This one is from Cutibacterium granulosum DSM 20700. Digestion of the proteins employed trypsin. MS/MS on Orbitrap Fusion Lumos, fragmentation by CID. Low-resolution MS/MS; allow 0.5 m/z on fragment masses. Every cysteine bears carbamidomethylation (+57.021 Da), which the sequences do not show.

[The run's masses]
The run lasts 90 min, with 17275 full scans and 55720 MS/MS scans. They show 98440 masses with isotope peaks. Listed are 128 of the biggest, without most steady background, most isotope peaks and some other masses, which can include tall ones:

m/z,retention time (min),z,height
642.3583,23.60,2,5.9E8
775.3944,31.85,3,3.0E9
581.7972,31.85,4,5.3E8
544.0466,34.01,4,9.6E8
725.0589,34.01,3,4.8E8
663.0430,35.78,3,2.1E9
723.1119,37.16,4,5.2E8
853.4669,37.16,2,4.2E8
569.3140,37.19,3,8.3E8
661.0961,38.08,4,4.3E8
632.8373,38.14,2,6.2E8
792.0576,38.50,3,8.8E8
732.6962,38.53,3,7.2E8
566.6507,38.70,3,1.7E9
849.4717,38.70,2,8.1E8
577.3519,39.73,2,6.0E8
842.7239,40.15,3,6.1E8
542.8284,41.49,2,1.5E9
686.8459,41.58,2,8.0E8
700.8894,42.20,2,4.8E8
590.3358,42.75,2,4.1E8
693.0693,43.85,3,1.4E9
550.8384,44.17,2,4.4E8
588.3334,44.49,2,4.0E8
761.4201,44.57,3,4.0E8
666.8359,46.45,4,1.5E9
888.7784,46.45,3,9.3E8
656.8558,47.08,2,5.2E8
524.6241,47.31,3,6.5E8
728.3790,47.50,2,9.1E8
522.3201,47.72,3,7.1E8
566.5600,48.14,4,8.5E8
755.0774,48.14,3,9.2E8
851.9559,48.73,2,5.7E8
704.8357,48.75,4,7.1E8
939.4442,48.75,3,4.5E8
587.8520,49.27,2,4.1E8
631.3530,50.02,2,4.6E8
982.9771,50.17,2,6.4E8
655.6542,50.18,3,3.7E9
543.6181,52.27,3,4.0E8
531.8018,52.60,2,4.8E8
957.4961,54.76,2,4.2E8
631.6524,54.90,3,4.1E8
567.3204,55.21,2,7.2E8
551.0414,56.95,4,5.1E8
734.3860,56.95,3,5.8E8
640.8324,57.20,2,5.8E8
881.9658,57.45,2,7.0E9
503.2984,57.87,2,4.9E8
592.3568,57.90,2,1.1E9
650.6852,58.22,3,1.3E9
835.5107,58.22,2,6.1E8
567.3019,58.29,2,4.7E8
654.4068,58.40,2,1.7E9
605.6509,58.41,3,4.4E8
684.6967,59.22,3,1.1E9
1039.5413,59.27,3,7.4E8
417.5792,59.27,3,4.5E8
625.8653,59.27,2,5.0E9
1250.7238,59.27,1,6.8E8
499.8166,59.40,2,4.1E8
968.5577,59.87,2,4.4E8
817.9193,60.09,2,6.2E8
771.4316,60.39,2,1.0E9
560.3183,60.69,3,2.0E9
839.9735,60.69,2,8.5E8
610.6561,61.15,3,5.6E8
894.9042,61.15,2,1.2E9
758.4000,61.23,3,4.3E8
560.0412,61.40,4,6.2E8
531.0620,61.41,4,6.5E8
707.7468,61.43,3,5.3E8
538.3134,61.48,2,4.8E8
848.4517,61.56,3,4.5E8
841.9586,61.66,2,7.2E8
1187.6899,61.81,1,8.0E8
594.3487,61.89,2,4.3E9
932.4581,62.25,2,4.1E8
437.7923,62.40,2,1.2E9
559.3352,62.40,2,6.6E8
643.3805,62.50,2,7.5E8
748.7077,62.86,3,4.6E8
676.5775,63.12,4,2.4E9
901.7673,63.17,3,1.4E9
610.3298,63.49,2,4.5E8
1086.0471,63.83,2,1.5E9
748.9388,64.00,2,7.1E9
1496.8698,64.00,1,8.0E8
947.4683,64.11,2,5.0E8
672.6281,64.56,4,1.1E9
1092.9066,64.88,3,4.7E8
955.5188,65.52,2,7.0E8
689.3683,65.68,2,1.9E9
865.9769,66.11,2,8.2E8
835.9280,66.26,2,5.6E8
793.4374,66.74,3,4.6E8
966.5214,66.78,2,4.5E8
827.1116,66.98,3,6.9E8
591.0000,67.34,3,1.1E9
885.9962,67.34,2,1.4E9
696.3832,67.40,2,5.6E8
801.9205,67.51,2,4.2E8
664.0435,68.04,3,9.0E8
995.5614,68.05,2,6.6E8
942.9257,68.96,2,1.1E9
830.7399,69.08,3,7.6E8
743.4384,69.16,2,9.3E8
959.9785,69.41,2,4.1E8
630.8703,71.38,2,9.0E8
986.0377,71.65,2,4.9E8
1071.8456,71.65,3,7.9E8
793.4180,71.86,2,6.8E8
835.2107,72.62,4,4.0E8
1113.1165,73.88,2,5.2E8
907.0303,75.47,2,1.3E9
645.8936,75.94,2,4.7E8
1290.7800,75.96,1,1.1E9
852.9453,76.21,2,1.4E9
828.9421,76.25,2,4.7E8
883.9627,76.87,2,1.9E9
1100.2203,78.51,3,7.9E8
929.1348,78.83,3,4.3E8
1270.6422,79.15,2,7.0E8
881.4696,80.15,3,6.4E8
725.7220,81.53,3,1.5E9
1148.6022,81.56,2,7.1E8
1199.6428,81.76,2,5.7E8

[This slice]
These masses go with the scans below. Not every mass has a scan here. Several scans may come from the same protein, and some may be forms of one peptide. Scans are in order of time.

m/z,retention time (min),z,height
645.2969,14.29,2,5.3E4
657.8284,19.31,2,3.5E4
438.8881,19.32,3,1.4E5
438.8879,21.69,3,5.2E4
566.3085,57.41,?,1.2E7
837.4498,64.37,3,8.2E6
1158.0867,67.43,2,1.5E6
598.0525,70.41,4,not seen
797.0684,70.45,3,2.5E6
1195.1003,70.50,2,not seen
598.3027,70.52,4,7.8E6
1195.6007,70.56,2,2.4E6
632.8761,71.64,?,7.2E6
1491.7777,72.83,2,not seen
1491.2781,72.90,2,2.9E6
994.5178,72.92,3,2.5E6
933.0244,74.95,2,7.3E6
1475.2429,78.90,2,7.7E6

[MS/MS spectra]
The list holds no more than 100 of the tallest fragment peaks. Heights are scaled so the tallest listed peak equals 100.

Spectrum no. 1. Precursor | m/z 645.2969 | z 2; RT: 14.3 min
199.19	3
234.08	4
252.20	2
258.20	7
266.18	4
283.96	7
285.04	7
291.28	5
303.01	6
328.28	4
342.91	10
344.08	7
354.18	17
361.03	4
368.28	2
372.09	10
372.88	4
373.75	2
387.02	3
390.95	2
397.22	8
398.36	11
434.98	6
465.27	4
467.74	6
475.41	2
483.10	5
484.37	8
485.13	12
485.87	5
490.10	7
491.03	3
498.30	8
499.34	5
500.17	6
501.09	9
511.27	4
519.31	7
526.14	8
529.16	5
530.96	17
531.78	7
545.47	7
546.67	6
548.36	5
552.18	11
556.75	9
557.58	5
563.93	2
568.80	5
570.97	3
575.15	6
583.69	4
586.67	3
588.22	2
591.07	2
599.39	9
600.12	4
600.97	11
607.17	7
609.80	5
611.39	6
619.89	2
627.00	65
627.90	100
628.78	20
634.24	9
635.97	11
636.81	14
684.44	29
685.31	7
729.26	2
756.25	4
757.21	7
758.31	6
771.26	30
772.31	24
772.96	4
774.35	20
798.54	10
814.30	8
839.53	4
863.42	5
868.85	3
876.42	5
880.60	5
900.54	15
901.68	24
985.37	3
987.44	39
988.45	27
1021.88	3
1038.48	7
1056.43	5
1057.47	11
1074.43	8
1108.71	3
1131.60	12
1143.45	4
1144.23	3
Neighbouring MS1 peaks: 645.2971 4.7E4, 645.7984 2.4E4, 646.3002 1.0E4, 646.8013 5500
Top hit: ASGSSESSVTYSK 99%
Assigned peaks:
y3 +YSK	397.22
y4 +T	498.30
y6 +SV	684.44
y6²⁺	342.91
y7 +S	771.26
y8 +E	900.54
y9 +S	987.44
y10 +S	1074.43
y11 +G	1131.60
b6	519.31
b12	1143.45
y10-NH3	1057.47
y12-H2O²⁺	600.97
b5-H2O	372.09
b7-H2O	588.22
b9-H2O	774.35
b11-H2O	1038.48
y6 13C	685.31
y9 13C	988.45

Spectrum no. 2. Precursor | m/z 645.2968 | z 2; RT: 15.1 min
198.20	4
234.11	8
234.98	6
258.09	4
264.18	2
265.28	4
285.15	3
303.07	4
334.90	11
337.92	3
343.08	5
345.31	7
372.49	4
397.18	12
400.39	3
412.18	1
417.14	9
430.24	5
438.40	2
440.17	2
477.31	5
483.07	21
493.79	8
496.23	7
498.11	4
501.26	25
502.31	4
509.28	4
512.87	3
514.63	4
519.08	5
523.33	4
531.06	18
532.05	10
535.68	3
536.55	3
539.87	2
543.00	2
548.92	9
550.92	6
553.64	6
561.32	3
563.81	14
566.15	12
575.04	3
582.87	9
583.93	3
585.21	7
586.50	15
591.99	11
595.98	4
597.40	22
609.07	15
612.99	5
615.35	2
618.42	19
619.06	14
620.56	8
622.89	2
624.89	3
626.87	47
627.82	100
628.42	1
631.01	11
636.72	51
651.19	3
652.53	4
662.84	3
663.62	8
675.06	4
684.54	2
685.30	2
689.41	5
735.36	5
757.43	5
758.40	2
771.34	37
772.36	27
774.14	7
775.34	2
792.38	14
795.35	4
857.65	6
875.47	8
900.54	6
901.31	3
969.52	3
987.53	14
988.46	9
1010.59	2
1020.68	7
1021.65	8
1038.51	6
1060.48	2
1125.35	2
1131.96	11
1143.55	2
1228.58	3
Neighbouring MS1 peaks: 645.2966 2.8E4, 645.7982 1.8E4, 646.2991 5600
The same precursor as scan 1. Shared peaks include scan 1's b12, y3, y6, y7, y8 and y9.
Top hit: ASGSSESSVTYSK 99%
Assigned peaks:
y2 +SK	234.11
y3 +Y	397.18
y5 +VT	597.40
y6 +S	684.54
y7 +S	771.34
y8 +E	900.54
y9 +S	987.53
b4	303.07
b9	792.38
b12 +TYS	1143.55
y9-H2O	969.52
b3-H2O	198.20
b4-H2O	285.15
b6-H2O	501.26
b10-H2O	875.47
b11-H2O	1038.51
precursor-H2O²⁺	636.72
b6-H2O 13C	502.31
y9 13C	988.46

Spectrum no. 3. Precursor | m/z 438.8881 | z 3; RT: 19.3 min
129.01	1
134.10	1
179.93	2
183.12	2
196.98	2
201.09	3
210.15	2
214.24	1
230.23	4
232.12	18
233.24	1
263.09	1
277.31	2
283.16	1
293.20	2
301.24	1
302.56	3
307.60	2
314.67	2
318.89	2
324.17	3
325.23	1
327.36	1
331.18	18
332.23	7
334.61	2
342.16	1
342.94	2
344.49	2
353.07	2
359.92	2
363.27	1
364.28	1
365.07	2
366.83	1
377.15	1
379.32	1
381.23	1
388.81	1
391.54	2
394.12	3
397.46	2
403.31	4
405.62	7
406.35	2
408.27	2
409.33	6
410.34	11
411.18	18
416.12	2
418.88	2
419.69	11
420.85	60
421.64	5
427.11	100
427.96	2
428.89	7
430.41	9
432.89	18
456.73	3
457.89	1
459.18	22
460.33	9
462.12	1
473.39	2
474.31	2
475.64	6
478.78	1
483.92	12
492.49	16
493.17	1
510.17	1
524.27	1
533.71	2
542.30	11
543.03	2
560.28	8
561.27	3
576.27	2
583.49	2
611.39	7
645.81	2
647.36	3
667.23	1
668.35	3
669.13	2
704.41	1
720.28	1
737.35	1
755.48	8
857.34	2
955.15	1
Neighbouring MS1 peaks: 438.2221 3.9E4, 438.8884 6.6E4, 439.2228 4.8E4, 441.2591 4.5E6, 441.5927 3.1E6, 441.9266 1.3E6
Top hit: KM[+15.9949]SFTGSTQVGR 99%
Assigned peaks:
y2 +GR	232.12
y3 +V	331.18
y4 +Q	459.18
y4²⁺	230.23
y5 +T	560.28
y6 +S	647.36
y6²⁺	324.17
y8²⁺ +TG	403.31
b5	611.39
b6 +G	668.35
b8²⁺ +ST	428.89
b9²⁺ +Q	492.49
b8-H2O²⁺	419.69
b9-H2O²⁺	483.92
b10²⁺ or y5-H2O	542.30
precursor-H2O³⁺	432.89
y4 13C	460.33
y5 13C	561.27

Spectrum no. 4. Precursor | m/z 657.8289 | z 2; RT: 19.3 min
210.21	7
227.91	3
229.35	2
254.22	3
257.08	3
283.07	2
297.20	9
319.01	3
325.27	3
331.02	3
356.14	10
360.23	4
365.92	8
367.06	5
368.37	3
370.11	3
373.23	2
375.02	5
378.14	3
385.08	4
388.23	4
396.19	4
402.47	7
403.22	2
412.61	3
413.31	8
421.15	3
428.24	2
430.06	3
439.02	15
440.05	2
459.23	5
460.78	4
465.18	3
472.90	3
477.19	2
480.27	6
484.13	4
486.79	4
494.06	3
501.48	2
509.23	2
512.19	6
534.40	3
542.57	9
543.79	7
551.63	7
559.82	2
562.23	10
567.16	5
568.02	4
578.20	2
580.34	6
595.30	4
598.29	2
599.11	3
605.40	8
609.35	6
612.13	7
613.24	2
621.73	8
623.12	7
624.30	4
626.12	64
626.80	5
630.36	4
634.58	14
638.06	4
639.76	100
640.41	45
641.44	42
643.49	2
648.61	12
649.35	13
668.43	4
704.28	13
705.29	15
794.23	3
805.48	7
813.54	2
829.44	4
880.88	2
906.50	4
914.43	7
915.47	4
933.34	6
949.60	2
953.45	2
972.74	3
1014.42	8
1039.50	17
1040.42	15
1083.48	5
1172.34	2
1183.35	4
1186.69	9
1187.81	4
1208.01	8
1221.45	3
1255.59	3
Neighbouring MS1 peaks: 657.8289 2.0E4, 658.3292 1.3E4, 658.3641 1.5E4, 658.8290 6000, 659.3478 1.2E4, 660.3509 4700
Top hit: KM[+15.9949]SFTGSTQVGR 90%
Assigned peaks:
y4	459.23
y7 +GST	704.28
y8 +T	805.48
y10 +SF	1039.50
y11 +M[+15.9949]	1186.69
b6	668.43
b10	1083.48
precursor-H2O²⁺	648.61
y11 13C	1187.81

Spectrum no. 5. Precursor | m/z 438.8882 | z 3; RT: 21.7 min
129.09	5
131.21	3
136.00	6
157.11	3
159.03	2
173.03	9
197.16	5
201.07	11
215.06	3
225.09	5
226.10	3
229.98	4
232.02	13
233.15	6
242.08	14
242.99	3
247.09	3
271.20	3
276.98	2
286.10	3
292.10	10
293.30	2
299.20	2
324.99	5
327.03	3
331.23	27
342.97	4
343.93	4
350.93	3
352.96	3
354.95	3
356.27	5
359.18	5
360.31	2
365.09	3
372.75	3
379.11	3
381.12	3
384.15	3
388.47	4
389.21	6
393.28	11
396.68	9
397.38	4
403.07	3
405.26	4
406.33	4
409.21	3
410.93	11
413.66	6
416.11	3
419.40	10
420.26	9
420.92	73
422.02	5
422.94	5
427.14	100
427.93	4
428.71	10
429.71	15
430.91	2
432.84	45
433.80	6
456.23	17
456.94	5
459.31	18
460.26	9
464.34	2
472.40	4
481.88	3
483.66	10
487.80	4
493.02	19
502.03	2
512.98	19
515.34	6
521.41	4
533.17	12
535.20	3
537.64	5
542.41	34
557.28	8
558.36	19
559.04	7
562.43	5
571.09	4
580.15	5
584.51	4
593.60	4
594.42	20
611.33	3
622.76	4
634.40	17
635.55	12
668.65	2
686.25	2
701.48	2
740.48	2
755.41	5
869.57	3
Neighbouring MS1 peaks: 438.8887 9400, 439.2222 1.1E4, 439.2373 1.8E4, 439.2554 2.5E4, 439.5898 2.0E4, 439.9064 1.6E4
The same precursor as scan 3, but 2 min later. The peaks in common include that scan's b5, b8²⁺, y2, y3 and y4.
Top hit: KM[+15.9949]SFTGSTQVGR 98%
Assigned peaks:
y2 +GR	232.02
y3 +V	331.23
y4 +Q	459.31
b5	611.33
b7 +GS	755.41
b8²⁺ +T	428.71
b9²⁺ +Q	493.02
b10²⁺ +V	542.41
b9-H2O²⁺	483.66
precursor-H2O³⁺	432.84

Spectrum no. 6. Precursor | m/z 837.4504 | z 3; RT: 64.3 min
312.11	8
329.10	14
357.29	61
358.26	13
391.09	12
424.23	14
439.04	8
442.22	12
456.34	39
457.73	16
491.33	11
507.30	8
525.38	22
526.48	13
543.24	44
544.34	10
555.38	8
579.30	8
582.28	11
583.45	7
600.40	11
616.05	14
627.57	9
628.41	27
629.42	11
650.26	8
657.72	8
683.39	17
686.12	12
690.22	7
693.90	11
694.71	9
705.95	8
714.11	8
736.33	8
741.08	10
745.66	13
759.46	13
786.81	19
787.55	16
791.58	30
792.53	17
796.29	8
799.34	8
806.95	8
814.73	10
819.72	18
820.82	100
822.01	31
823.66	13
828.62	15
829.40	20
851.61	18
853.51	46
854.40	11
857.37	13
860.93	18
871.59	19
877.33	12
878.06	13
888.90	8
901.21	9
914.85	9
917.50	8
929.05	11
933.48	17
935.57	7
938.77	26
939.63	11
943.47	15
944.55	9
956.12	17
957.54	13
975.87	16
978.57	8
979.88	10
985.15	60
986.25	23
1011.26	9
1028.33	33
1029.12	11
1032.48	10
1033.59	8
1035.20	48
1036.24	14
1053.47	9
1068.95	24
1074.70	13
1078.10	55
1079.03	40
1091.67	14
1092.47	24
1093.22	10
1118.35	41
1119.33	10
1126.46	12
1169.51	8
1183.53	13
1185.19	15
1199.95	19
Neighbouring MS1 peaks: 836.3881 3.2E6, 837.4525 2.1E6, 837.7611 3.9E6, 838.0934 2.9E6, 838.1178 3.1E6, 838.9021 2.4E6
Top hit: GATVLTGGTIPDREGFFYPATVLK 99%
Assigned peaks:
y6	628.41
y7 +Y	791.58
y8 +F	938.77
y14²⁺	820.82
y15²⁺ +I	877.33
y17²⁺ +GT	956.12
y19²⁺ +TG	1035.20
y20²⁺ +L	1091.67
b5	442.22
b7 +TG	600.40
b10 +GTI	871.59
b22²⁺	1126.46
b6-H2O	525.38
b10-H2O	853.51
b6 or y9²⁺	543.24
y6 13C	629.42
y7 13C	792.53
b10-H2O 13C	854.40
y8 13C	939.63

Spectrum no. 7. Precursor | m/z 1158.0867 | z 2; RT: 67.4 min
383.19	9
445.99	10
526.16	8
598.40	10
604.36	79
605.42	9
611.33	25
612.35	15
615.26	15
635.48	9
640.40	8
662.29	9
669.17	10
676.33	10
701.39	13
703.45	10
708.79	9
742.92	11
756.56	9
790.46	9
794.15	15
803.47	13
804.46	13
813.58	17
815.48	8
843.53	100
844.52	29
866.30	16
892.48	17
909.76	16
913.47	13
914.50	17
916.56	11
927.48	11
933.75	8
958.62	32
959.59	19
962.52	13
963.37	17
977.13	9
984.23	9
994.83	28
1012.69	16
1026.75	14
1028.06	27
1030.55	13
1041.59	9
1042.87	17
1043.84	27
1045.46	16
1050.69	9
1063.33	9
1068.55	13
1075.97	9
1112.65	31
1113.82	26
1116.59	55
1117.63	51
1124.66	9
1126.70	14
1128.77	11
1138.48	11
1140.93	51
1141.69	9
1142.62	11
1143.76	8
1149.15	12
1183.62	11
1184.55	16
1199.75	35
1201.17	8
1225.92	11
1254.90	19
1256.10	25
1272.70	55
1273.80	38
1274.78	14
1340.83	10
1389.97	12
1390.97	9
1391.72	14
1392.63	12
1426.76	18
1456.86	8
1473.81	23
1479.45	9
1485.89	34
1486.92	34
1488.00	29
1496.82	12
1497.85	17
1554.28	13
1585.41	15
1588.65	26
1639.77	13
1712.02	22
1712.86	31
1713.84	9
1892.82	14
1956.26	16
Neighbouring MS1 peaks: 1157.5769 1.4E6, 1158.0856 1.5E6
Top hit: GLDSGMVAVNVGVASDPAAPFGGVK 60%; other 40%
Assigned peaks:
y6	604.36
y9 +PAA	843.53
y10 +D	958.62
y11 +S	1045.46
y12 +A	1116.59
y14 +GV	1272.70
y16 +NV	1485.89
b11	1043.84
b13 +GV	1199.75
b19	1712.02
b21 +PF	1956.26
b10-NH3	927.48
b11-NH3	1026.75
b15-NH3	1340.83
a8	703.45
a10	916.56
precursor-H2O²⁺	1149.15
y6 13C	605.42
y9 13C	844.52
y10 13C	959.59
y14 13C	1273.80
y16 13C	1486.92

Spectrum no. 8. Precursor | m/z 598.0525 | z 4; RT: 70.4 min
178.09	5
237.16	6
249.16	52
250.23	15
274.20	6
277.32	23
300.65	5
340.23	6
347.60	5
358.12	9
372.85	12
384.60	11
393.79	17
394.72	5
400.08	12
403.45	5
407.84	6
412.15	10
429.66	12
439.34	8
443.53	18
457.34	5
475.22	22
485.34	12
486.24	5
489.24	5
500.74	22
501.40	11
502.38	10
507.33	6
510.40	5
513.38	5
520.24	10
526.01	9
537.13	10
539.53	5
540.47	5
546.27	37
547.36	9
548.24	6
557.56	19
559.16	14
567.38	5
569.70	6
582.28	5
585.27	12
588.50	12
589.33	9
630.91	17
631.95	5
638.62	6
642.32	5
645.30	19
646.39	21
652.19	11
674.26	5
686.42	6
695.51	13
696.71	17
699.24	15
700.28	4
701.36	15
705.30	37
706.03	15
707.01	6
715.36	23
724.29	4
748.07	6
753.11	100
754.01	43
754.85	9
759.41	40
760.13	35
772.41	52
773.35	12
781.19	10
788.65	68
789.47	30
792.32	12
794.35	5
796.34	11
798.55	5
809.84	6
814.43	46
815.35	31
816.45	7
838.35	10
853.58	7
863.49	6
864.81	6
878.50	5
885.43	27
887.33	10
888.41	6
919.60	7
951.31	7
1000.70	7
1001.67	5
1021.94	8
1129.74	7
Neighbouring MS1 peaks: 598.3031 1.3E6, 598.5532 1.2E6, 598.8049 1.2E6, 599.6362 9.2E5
Top hit: IYVHSDVADEFIHAFVAQAEK 99%
Assigned peaks:
y4	475.22
y5 +A	546.27
y6 +V	645.30
y7 +F	792.32
y8 +A	863.49
y10²⁺ +IH	557.56
y11²⁺ +F	630.91
y13²⁺ +DE	753.11
y14²⁺ +A	788.65
y15³⁺ +V	559.16
y20³⁺	759.41
b4	513.38
b5²⁺ +S	300.65
b6 +D	715.36
b7 +V	814.43
b7²⁺	407.84
b8 +A	885.43
b18²⁺	1021.94
b7-H2O	796.34
a2	249.16
b6²⁺ or b3-H2O	358.12
b9²⁺ or y9²⁺	500.74
y12²⁺ or b12²⁺	695.51
y19³⁺ or b19³⁺	705.30
y5 13C	547.36
b7 13C	815.35

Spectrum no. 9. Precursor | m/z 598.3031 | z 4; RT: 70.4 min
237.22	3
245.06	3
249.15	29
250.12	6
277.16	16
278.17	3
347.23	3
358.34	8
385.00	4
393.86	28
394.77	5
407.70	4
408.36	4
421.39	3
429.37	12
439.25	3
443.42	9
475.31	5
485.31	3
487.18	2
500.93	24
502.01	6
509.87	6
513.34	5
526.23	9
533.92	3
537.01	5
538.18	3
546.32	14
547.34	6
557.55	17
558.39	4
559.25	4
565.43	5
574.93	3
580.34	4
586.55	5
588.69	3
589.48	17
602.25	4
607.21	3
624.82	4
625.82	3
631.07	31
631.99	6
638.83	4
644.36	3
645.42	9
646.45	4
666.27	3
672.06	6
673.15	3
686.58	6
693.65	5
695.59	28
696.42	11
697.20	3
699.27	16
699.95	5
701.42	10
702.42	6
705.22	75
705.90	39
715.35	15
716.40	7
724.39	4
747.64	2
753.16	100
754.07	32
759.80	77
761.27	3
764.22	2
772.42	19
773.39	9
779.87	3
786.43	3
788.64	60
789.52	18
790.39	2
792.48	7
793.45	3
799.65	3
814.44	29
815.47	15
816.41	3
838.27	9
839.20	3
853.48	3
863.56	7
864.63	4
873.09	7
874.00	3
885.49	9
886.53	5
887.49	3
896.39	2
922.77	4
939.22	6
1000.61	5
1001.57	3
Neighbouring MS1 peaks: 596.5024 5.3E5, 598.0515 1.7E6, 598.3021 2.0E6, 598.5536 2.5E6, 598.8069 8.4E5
Top hit: IYVHSDVADEFIHAFVAQAEK isolated at M+1 99%
Assigned peaks:
y3 +AEK	347.23
y4 +Q	475.31
y5 +A	546.32
y6 +V	645.42
y7 +F	792.48
y8 +A	863.56
y10²⁺ +IH	557.55
y11²⁺ +F	631.07
y13²⁺ +DE	753.16
y14²⁺ +A	788.64
y14³⁺	526.23
y15²⁺ +V	838.27
y19³⁺	705.22
y20³⁺ +Y	759.80
b2 +IY	277.16
b4 +VH	513.34
b6 +SD	715.35
b7 +V	814.44
b8 +A	885.49
b8²⁺	443.42
a2	249.15
b9²⁺ or y9²⁺	500.93
y12²⁺ or b12²⁺	695.59
y5 13C	547.34
y6 13C	646.45
b6 13C	716.40
y7 13C	793.45
b7 13C	815.47
y8 13C	864.63
b8 13C	886.53

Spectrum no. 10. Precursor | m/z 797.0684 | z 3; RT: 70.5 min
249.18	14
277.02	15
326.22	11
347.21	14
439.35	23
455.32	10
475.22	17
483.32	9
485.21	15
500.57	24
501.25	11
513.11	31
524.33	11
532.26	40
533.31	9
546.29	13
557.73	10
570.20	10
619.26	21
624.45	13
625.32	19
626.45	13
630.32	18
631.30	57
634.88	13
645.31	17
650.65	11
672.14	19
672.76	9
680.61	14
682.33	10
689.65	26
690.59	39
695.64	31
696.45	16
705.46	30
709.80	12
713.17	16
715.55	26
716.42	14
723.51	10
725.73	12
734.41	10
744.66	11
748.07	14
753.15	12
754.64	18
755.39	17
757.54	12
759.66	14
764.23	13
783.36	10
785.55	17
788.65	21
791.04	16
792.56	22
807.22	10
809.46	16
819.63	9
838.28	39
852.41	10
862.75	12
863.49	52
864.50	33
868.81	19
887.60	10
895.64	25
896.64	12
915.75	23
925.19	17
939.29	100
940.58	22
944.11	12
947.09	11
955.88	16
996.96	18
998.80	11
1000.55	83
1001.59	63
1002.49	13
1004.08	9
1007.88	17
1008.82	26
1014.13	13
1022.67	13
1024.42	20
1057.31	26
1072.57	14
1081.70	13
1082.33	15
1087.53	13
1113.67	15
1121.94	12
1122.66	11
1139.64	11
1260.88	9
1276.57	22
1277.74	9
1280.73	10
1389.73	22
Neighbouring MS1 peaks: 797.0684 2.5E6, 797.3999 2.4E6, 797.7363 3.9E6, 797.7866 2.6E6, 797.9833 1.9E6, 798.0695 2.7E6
Same neutral mass as scan 8, in a different charge state and at about the same time. The peaks in common include scan 8's y4, y5, y6, y7, y8, y11²⁺, y13²⁺ and y14²⁺.
Top hit: IYVHSDVADEFIHAFVAQAEK 99%
Assigned peaks:
y3 +AEK	347.21
y4 +Q	475.22
y5 +A	546.29
y6 +V	645.31
y7 +F	792.56
y8 +A	863.49
y9 +H	1000.55
y10 +I	1113.67
y11²⁺ +F	631.30
y13²⁺ +DE	753.15
y14²⁺ +A	788.65
y15²⁺ +V	838.28
y16²⁺ +D	895.64
y17²⁺ +S	939.29
b11	1276.57
a2	249.18
y12²⁺ or b12²⁺	695.64
b19³⁺ or y19³⁺	705.46
y12 or b12	1389.73
y8 13C	864.50
y9 13C	1001.59
b11 13C	1277.74

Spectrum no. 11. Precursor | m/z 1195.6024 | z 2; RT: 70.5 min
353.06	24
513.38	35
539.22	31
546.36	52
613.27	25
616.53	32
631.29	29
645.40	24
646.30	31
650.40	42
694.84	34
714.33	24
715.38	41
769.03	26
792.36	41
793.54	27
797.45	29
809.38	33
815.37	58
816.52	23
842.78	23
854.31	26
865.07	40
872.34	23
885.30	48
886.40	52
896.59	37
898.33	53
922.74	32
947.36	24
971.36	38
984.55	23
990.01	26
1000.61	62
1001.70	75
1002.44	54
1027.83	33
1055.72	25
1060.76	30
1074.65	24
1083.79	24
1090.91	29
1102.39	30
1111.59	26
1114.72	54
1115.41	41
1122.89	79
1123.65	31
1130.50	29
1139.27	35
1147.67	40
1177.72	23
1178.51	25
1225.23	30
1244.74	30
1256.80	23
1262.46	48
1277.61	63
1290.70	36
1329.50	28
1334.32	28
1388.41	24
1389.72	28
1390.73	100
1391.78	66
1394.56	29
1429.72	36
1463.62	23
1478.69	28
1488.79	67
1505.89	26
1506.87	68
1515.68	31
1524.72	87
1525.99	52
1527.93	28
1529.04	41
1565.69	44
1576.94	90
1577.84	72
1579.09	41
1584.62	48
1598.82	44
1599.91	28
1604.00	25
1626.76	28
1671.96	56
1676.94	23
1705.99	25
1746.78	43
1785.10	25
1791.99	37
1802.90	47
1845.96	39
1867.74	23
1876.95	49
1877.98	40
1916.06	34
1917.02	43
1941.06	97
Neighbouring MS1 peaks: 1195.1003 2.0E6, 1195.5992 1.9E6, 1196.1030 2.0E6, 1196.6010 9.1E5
Top hit: IYVHSDVADEFIHAFVAQ[+0.9840]AEK 50%; other 50%
Assigned peaks:
y6	646.30
y9 +HAF	1001.70
y10 +I	1114.72
y12 +EF	1390.73
y13 +D	1505.89
y14 +A	1576.94
y17 +SDV	1877.98
y20²⁺ +YVH	1139.27
b4	513.38
b6 +SD	715.38
b9 +VAD	1000.61
b12 +EFI	1389.72
y9-NH3	984.55
b10-H2O	1111.59
y12 13C	1391.78
y14 13C	1577.84

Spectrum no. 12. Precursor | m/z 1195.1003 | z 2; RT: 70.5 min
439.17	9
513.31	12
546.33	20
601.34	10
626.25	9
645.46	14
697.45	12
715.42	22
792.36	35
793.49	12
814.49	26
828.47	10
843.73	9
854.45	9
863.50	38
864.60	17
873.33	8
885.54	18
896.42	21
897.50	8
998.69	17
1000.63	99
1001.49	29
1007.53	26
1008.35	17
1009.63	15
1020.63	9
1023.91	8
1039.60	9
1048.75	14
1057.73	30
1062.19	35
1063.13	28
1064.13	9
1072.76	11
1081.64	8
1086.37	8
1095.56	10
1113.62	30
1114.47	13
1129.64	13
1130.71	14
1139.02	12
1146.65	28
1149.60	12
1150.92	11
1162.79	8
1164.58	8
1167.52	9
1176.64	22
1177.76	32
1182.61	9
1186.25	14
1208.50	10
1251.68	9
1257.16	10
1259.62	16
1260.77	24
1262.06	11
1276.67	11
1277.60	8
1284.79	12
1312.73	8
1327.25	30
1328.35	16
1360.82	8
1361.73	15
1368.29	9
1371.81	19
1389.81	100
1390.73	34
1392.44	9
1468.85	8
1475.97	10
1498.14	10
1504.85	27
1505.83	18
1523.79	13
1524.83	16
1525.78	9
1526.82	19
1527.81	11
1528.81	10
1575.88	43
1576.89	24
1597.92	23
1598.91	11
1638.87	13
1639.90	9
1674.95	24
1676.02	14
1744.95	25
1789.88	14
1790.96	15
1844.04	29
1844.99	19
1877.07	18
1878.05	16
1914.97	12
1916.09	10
Same neutral mass as scan 10, at another charge and at about the same time. Shared peaks include scan 10's b11, y5, y6, y7, y8, y9 and y10.
Top hit: IYVHSDVADEFIHAFVAQAEK 99%
Assigned peaks:
y5	546.33
y6 +V	645.46
y7 +F	792.36
y8 +A	863.50
y9 +H	1000.63
y10 +I	1113.62
y11 +F	1260.77
y12 +E	1389.81
y13 +D	1504.85
y14 +A	1575.88
y15 +V	1674.95
y16 +D	1789.88
y17 +S	1877.07
b4	513.31
b6 +SD	715.42
b7 +V	814.49
b8 +A	885.54
b10 +DE	1129.64
b11 +F	1276.67
b13 +IH	1526.82
b14 +A	1597.92
b15 +F	1744.95
b16 +V	1844.04
b17 +A	1914.97
b6-H2O	697.45
y12-H2O or b12-H2O	1371.81
precursor-H2O²⁺	1186.25
y7 13C	793.49
y8 13C	864.60
y9 13C	1001.49
y10 13C	1114.47
b11 13C	1277.60
y12 13C	1390.73
y13 13C	1505.83
b13 13C	1527.81
y14 13C	1576.89
b14 13C	1598.91
y15 13C	1676.02
y16 13C	1790.96
b16 13C	1844.99
y17 13C	1878.05
b17 13C	1916.09

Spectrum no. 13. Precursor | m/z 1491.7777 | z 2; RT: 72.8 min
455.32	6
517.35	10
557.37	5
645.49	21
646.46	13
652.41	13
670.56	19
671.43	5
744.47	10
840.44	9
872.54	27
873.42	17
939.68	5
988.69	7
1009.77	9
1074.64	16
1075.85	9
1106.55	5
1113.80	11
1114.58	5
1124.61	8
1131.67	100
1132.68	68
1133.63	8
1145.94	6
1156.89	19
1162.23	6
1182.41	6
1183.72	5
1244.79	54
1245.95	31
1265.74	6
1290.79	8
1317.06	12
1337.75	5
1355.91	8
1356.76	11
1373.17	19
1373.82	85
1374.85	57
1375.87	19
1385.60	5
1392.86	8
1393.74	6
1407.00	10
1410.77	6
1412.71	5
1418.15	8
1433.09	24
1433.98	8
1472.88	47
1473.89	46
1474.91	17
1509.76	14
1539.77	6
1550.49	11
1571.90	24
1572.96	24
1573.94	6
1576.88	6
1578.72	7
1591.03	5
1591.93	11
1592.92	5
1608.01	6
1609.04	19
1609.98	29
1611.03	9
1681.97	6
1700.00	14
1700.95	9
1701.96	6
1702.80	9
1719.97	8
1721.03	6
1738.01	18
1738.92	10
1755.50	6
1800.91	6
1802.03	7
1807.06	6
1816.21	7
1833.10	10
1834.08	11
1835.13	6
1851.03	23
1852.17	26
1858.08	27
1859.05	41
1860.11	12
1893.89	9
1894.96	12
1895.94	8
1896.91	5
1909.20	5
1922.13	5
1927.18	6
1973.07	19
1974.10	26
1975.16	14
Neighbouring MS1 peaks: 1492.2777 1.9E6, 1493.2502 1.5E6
Top hit: AVLDTGLPELDGTQVVELGSDQVQIQTR isolated at M+1 99%
Assigned peaks:
y4	517.35
y5 +Q	645.49
y6 +V	744.47
y7 +Q	872.54
y9 +SD	1074.64
y10 +G	1131.67
y11 +L	1244.79
y12 +E	1373.82
y13 +V	1472.88
y14 +V	1571.90
y15 +Q	1700.00
y16 +T	1800.91
y17 +G	1858.08
y18 +D	1973.07
y21²⁺ +PEL	1156.89
b6	557.37
b7 +L	670.56
b10 +PEL	1009.77
b11 +D	1124.61
b14 +GTQ	1410.77
b15 +V	1509.76
b16 +V	1609.04
b17 +E	1738.01
b18 +L	1851.03
y12-H2O	1355.91
y12-NH3	1356.76
y15-H2O	1681.97
b7-H2O	652.41
b11-H2O	1106.55
b13-NH3	1265.74
b14-H2O	1392.86
b16-H2O	1591.03
b16-NH3	1591.93
b17-H2O	1719.97
b18-H2O	1833.10
b7 13C	671.43
y7 13C	873.42
y10 13C	1132.68
y11 13C	1245.95
y12 13C	1374.85
y13 13C	1473.89
y14 13C	1572.96
b16-NH3 13C	1592.92
y15 13C	1700.95
b17 13C	1738.92
y16 13C	1802.03
b18 13C	1852.17
y18 13C	1974.10

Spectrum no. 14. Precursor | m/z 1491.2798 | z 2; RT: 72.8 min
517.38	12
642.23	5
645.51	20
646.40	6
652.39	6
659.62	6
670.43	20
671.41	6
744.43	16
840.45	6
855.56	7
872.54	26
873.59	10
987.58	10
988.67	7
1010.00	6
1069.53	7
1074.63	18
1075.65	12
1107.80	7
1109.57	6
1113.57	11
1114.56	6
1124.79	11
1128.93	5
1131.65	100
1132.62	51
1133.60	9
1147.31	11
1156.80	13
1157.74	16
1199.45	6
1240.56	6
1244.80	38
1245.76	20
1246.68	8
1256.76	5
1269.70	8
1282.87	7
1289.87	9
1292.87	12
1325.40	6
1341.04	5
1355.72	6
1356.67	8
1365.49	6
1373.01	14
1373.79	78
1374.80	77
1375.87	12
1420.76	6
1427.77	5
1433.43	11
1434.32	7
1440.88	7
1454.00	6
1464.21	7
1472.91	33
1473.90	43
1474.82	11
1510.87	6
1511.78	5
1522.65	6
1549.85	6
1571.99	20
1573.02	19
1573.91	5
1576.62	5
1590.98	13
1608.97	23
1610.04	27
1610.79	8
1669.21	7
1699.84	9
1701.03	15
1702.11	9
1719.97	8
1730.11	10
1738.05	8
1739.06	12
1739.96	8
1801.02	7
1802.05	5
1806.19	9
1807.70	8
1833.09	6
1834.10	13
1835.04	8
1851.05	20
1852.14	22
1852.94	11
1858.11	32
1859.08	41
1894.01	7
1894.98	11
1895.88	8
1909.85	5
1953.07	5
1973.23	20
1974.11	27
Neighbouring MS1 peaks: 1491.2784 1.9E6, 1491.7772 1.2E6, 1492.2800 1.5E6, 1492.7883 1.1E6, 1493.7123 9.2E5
Top hit: AVLDTGLPELDGTQVVELGSDQVQIQTR 99%
Assigned peaks:
y4	517.38
y5 +Q	645.51
y6 +V	744.43
y7 +Q	872.54
y8 +D	987.58
y9 +S	1074.63
y10 +G	1131.65
y11 +L	1244.80
y12 +E	1373.79
y13 +V	1472.91
y14 +V	1571.99
y16 +TQ	1801.02
y17 +G	1858.11
y18 +D	1973.23
y21²⁺ +PEL	1156.80
b7	670.43
b11	1124.79
b13 +GT	1282.87
b16 +QVV	1608.97
b17 +E	1738.05
b18 +L	1851.05
y7-NH3	855.56
y10-H2O	1113.57
y12-H2O	1355.72
b7-H2O	652.39
b16-H2O	1590.98
b17-H2O	1719.97
b18-H2O	1833.09
b18-NH3	1834.10
y5 13C	646.40
b7 13C	671.41
y7 13C	873.59
y8 13C	988.67
y9 13C	1075.65
y10 13C	1132.62
y11 13C	1245.76
y12 13C	1374.80
y14 13C	1573.02
b16 13C	1610.04
y16 13C	1802.05
b18-NH3 13C	1835.04
b18 13C	1852.14
y17 13C	1859.08
y18 13C	1974.11

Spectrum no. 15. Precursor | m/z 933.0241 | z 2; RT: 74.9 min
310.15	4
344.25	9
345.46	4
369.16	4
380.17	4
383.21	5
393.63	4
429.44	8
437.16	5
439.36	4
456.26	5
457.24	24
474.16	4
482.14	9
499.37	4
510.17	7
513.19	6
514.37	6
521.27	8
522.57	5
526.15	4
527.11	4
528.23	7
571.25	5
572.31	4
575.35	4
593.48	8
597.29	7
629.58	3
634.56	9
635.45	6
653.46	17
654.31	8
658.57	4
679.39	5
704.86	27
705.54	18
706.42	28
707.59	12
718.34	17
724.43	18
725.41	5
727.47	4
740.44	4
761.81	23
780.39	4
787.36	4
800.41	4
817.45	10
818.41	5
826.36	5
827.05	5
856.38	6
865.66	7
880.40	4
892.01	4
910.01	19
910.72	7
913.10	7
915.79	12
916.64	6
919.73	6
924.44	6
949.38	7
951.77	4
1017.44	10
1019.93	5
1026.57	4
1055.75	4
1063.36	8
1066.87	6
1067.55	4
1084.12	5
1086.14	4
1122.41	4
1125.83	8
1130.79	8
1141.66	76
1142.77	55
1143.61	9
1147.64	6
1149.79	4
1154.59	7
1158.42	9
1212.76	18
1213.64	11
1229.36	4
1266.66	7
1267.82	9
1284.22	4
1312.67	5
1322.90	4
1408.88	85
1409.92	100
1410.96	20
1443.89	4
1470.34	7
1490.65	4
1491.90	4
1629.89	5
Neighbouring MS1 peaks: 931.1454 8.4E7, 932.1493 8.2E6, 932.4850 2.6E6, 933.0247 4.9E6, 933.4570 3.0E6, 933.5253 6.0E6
Top hit: TIELPVAPQVVDDLISR 99%
Assigned peaks:
y6	718.34
y7 +V	817.45
y10 +PQV	1141.66
y11 +A	1212.76
y13 +PV	1408.88
y13²⁺	704.86
y14²⁺ +L	761.81
b3 +TIE	344.25
b4 +L	457.24
b6 +PV	653.46
b7 +A	724.43
b11	1147.64
y7-NH3	800.41
y9-H2O	1026.57
b4-H2O	439.36
b7-H2O	706.42
b11-NH3	1130.79
a4	429.44
b6 13C	654.31
b7-H2O 13C	707.59
b7 13C	725.41
y7 13C	818.41
y10 13C	1142.77
y11 13C	1213.64

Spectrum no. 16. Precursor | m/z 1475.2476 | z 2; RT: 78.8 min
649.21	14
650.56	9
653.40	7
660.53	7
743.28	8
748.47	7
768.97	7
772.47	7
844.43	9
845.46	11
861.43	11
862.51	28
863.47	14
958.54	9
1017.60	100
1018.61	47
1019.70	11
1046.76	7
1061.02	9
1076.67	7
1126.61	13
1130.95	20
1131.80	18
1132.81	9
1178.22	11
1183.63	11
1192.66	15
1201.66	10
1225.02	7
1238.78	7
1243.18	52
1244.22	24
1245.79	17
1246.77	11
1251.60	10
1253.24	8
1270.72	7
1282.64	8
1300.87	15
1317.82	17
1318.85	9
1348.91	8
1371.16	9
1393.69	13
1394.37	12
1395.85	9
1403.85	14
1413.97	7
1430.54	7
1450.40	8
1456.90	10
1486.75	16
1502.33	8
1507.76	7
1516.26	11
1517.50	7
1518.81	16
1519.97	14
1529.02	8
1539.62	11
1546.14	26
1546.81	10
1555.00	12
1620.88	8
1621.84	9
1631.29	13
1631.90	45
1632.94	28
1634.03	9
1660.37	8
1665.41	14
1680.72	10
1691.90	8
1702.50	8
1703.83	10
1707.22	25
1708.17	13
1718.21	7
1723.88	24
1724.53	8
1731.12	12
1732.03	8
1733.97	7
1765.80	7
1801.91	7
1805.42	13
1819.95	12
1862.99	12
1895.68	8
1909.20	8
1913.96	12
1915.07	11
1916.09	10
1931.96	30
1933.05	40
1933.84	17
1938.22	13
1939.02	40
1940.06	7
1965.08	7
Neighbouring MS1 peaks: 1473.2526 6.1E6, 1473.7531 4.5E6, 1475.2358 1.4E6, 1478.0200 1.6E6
Top hit: TSMELGGNAPFLVLDSADIPTAVTAAMAGK isolated at M+1 85%; other 15%
Assigned peaks:
y8	748.47
y11 +PTA	1017.60
y12 +I	1130.95
y13 +D	1245.79
y15 +SA	1403.85
y16 +D	1518.81
y17 +L	1631.90
y18 +V	1731.12
b9	861.43
b10 +P	958.54
b13 +FLV	1317.82
b17	1703.83
b19 +DI	1931.96
b8-H2O	772.47
b9-NH3	844.43
b12-NH3	1201.66
b13-NH3	1300.87
b14-NH3	1413.97
b18-NH3	1801.91
b19-H2O	1913.96
y11 13C	1018.61
y12 13C	1131.80
y13 13C	1246.77
b13 13C	1318.85
y16 13C	1519.97
y18 13C	1732.03
b19 13C	1933.05

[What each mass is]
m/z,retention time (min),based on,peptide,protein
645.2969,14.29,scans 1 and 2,ASGSSESSVTYSK,secF
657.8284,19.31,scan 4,KM[+15.9949]SFTGSTQVGR,Succinate-semialdehyde dehydrogenase (A0A9X5LU72)
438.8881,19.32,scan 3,KM[+15.9949]SFTGSTQVGR,Succinate-semialdehyde dehydrogenase (A0A9X5LU72)
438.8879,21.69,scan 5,KM[+15.9949]SFTGSTQVGR,Succinate-semialdehyde dehydrogenase (A0A9X5LU72)
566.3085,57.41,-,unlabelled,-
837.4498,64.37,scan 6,GATVLTGGTIPDREGFFYPATVLK,Succinate-semialdehyde dehydrogenase (A0A9X5LU72)
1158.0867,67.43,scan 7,GLDSGMVAVNVGVASDPAAPFGGVK (uncertain),"Succinate-semialdehyde dehydrogenase (A0A9X5LU72), if the peptide is right"
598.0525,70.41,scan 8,IYVHSDVADEFIHAFVAQAEK,Succinate-semialdehyde dehydrogenase (A0A9X5LU72)
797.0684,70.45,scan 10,IYVHSDVADEFIHAFVAQAEK,Succinate-semialdehyde dehydrogenase (A0A9X5LU72)
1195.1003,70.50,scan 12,IYVHSDVADEFIHAFVAQAEK,Succinate-semialdehyde dehydrogenase (A0A9X5LU72)
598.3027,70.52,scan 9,IYVHSDVADEFIHAFVAQAEK isolated at M+1,Succinate-semialdehyde dehydrogenase (A0A9X5LU72)
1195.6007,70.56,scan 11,IYVHSDVADEFIHAFVAQ[+0.9840]AEK (uncertain),"Succinate-semialdehyde dehydrogenase (A0A9X5LU72), if the peptide is right"
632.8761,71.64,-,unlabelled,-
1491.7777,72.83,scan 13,AVLDTGLPELDGTQVVELGSDQVQIQTR isolated at M+1,secF
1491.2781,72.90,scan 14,AVLDTGLPELDGTQVVELGSDQVQIQTR,secF
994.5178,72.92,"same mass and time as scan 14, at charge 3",AVLDTGLPELDGTQVVELGSDQVQIQTR,secF
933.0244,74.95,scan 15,TIELPVAPQVVDDLISR,Succinate-semialdehyde dehydrogenase (A0A9X5LU72)
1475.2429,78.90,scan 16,TSMELGGNAPFLVLDSADIPTAVTAAMAGK isolated at M+1,Succinate-semialdehyde dehydrogenase (A0A9X5LU72)

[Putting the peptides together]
- Scans 1, 2, 13 and 14: 2 peptides of Protein-export membrane protein SecF (secF, U1GIY6). These scans cover residues 101-128 and 145-157 of its 419 residues.
- Scans 3, 4, 5, 6, 8, 9, 10, 12, 15 and 16: 5 peptides of Succinate-semialdehyde dehydrogenase (L860_04355, A0A9X5LU72). These scans cover residues 2-18, 239-250, 263-292, 306-326 and 362-385 of its 492 residues. Scans 7 and 11 may belong here too.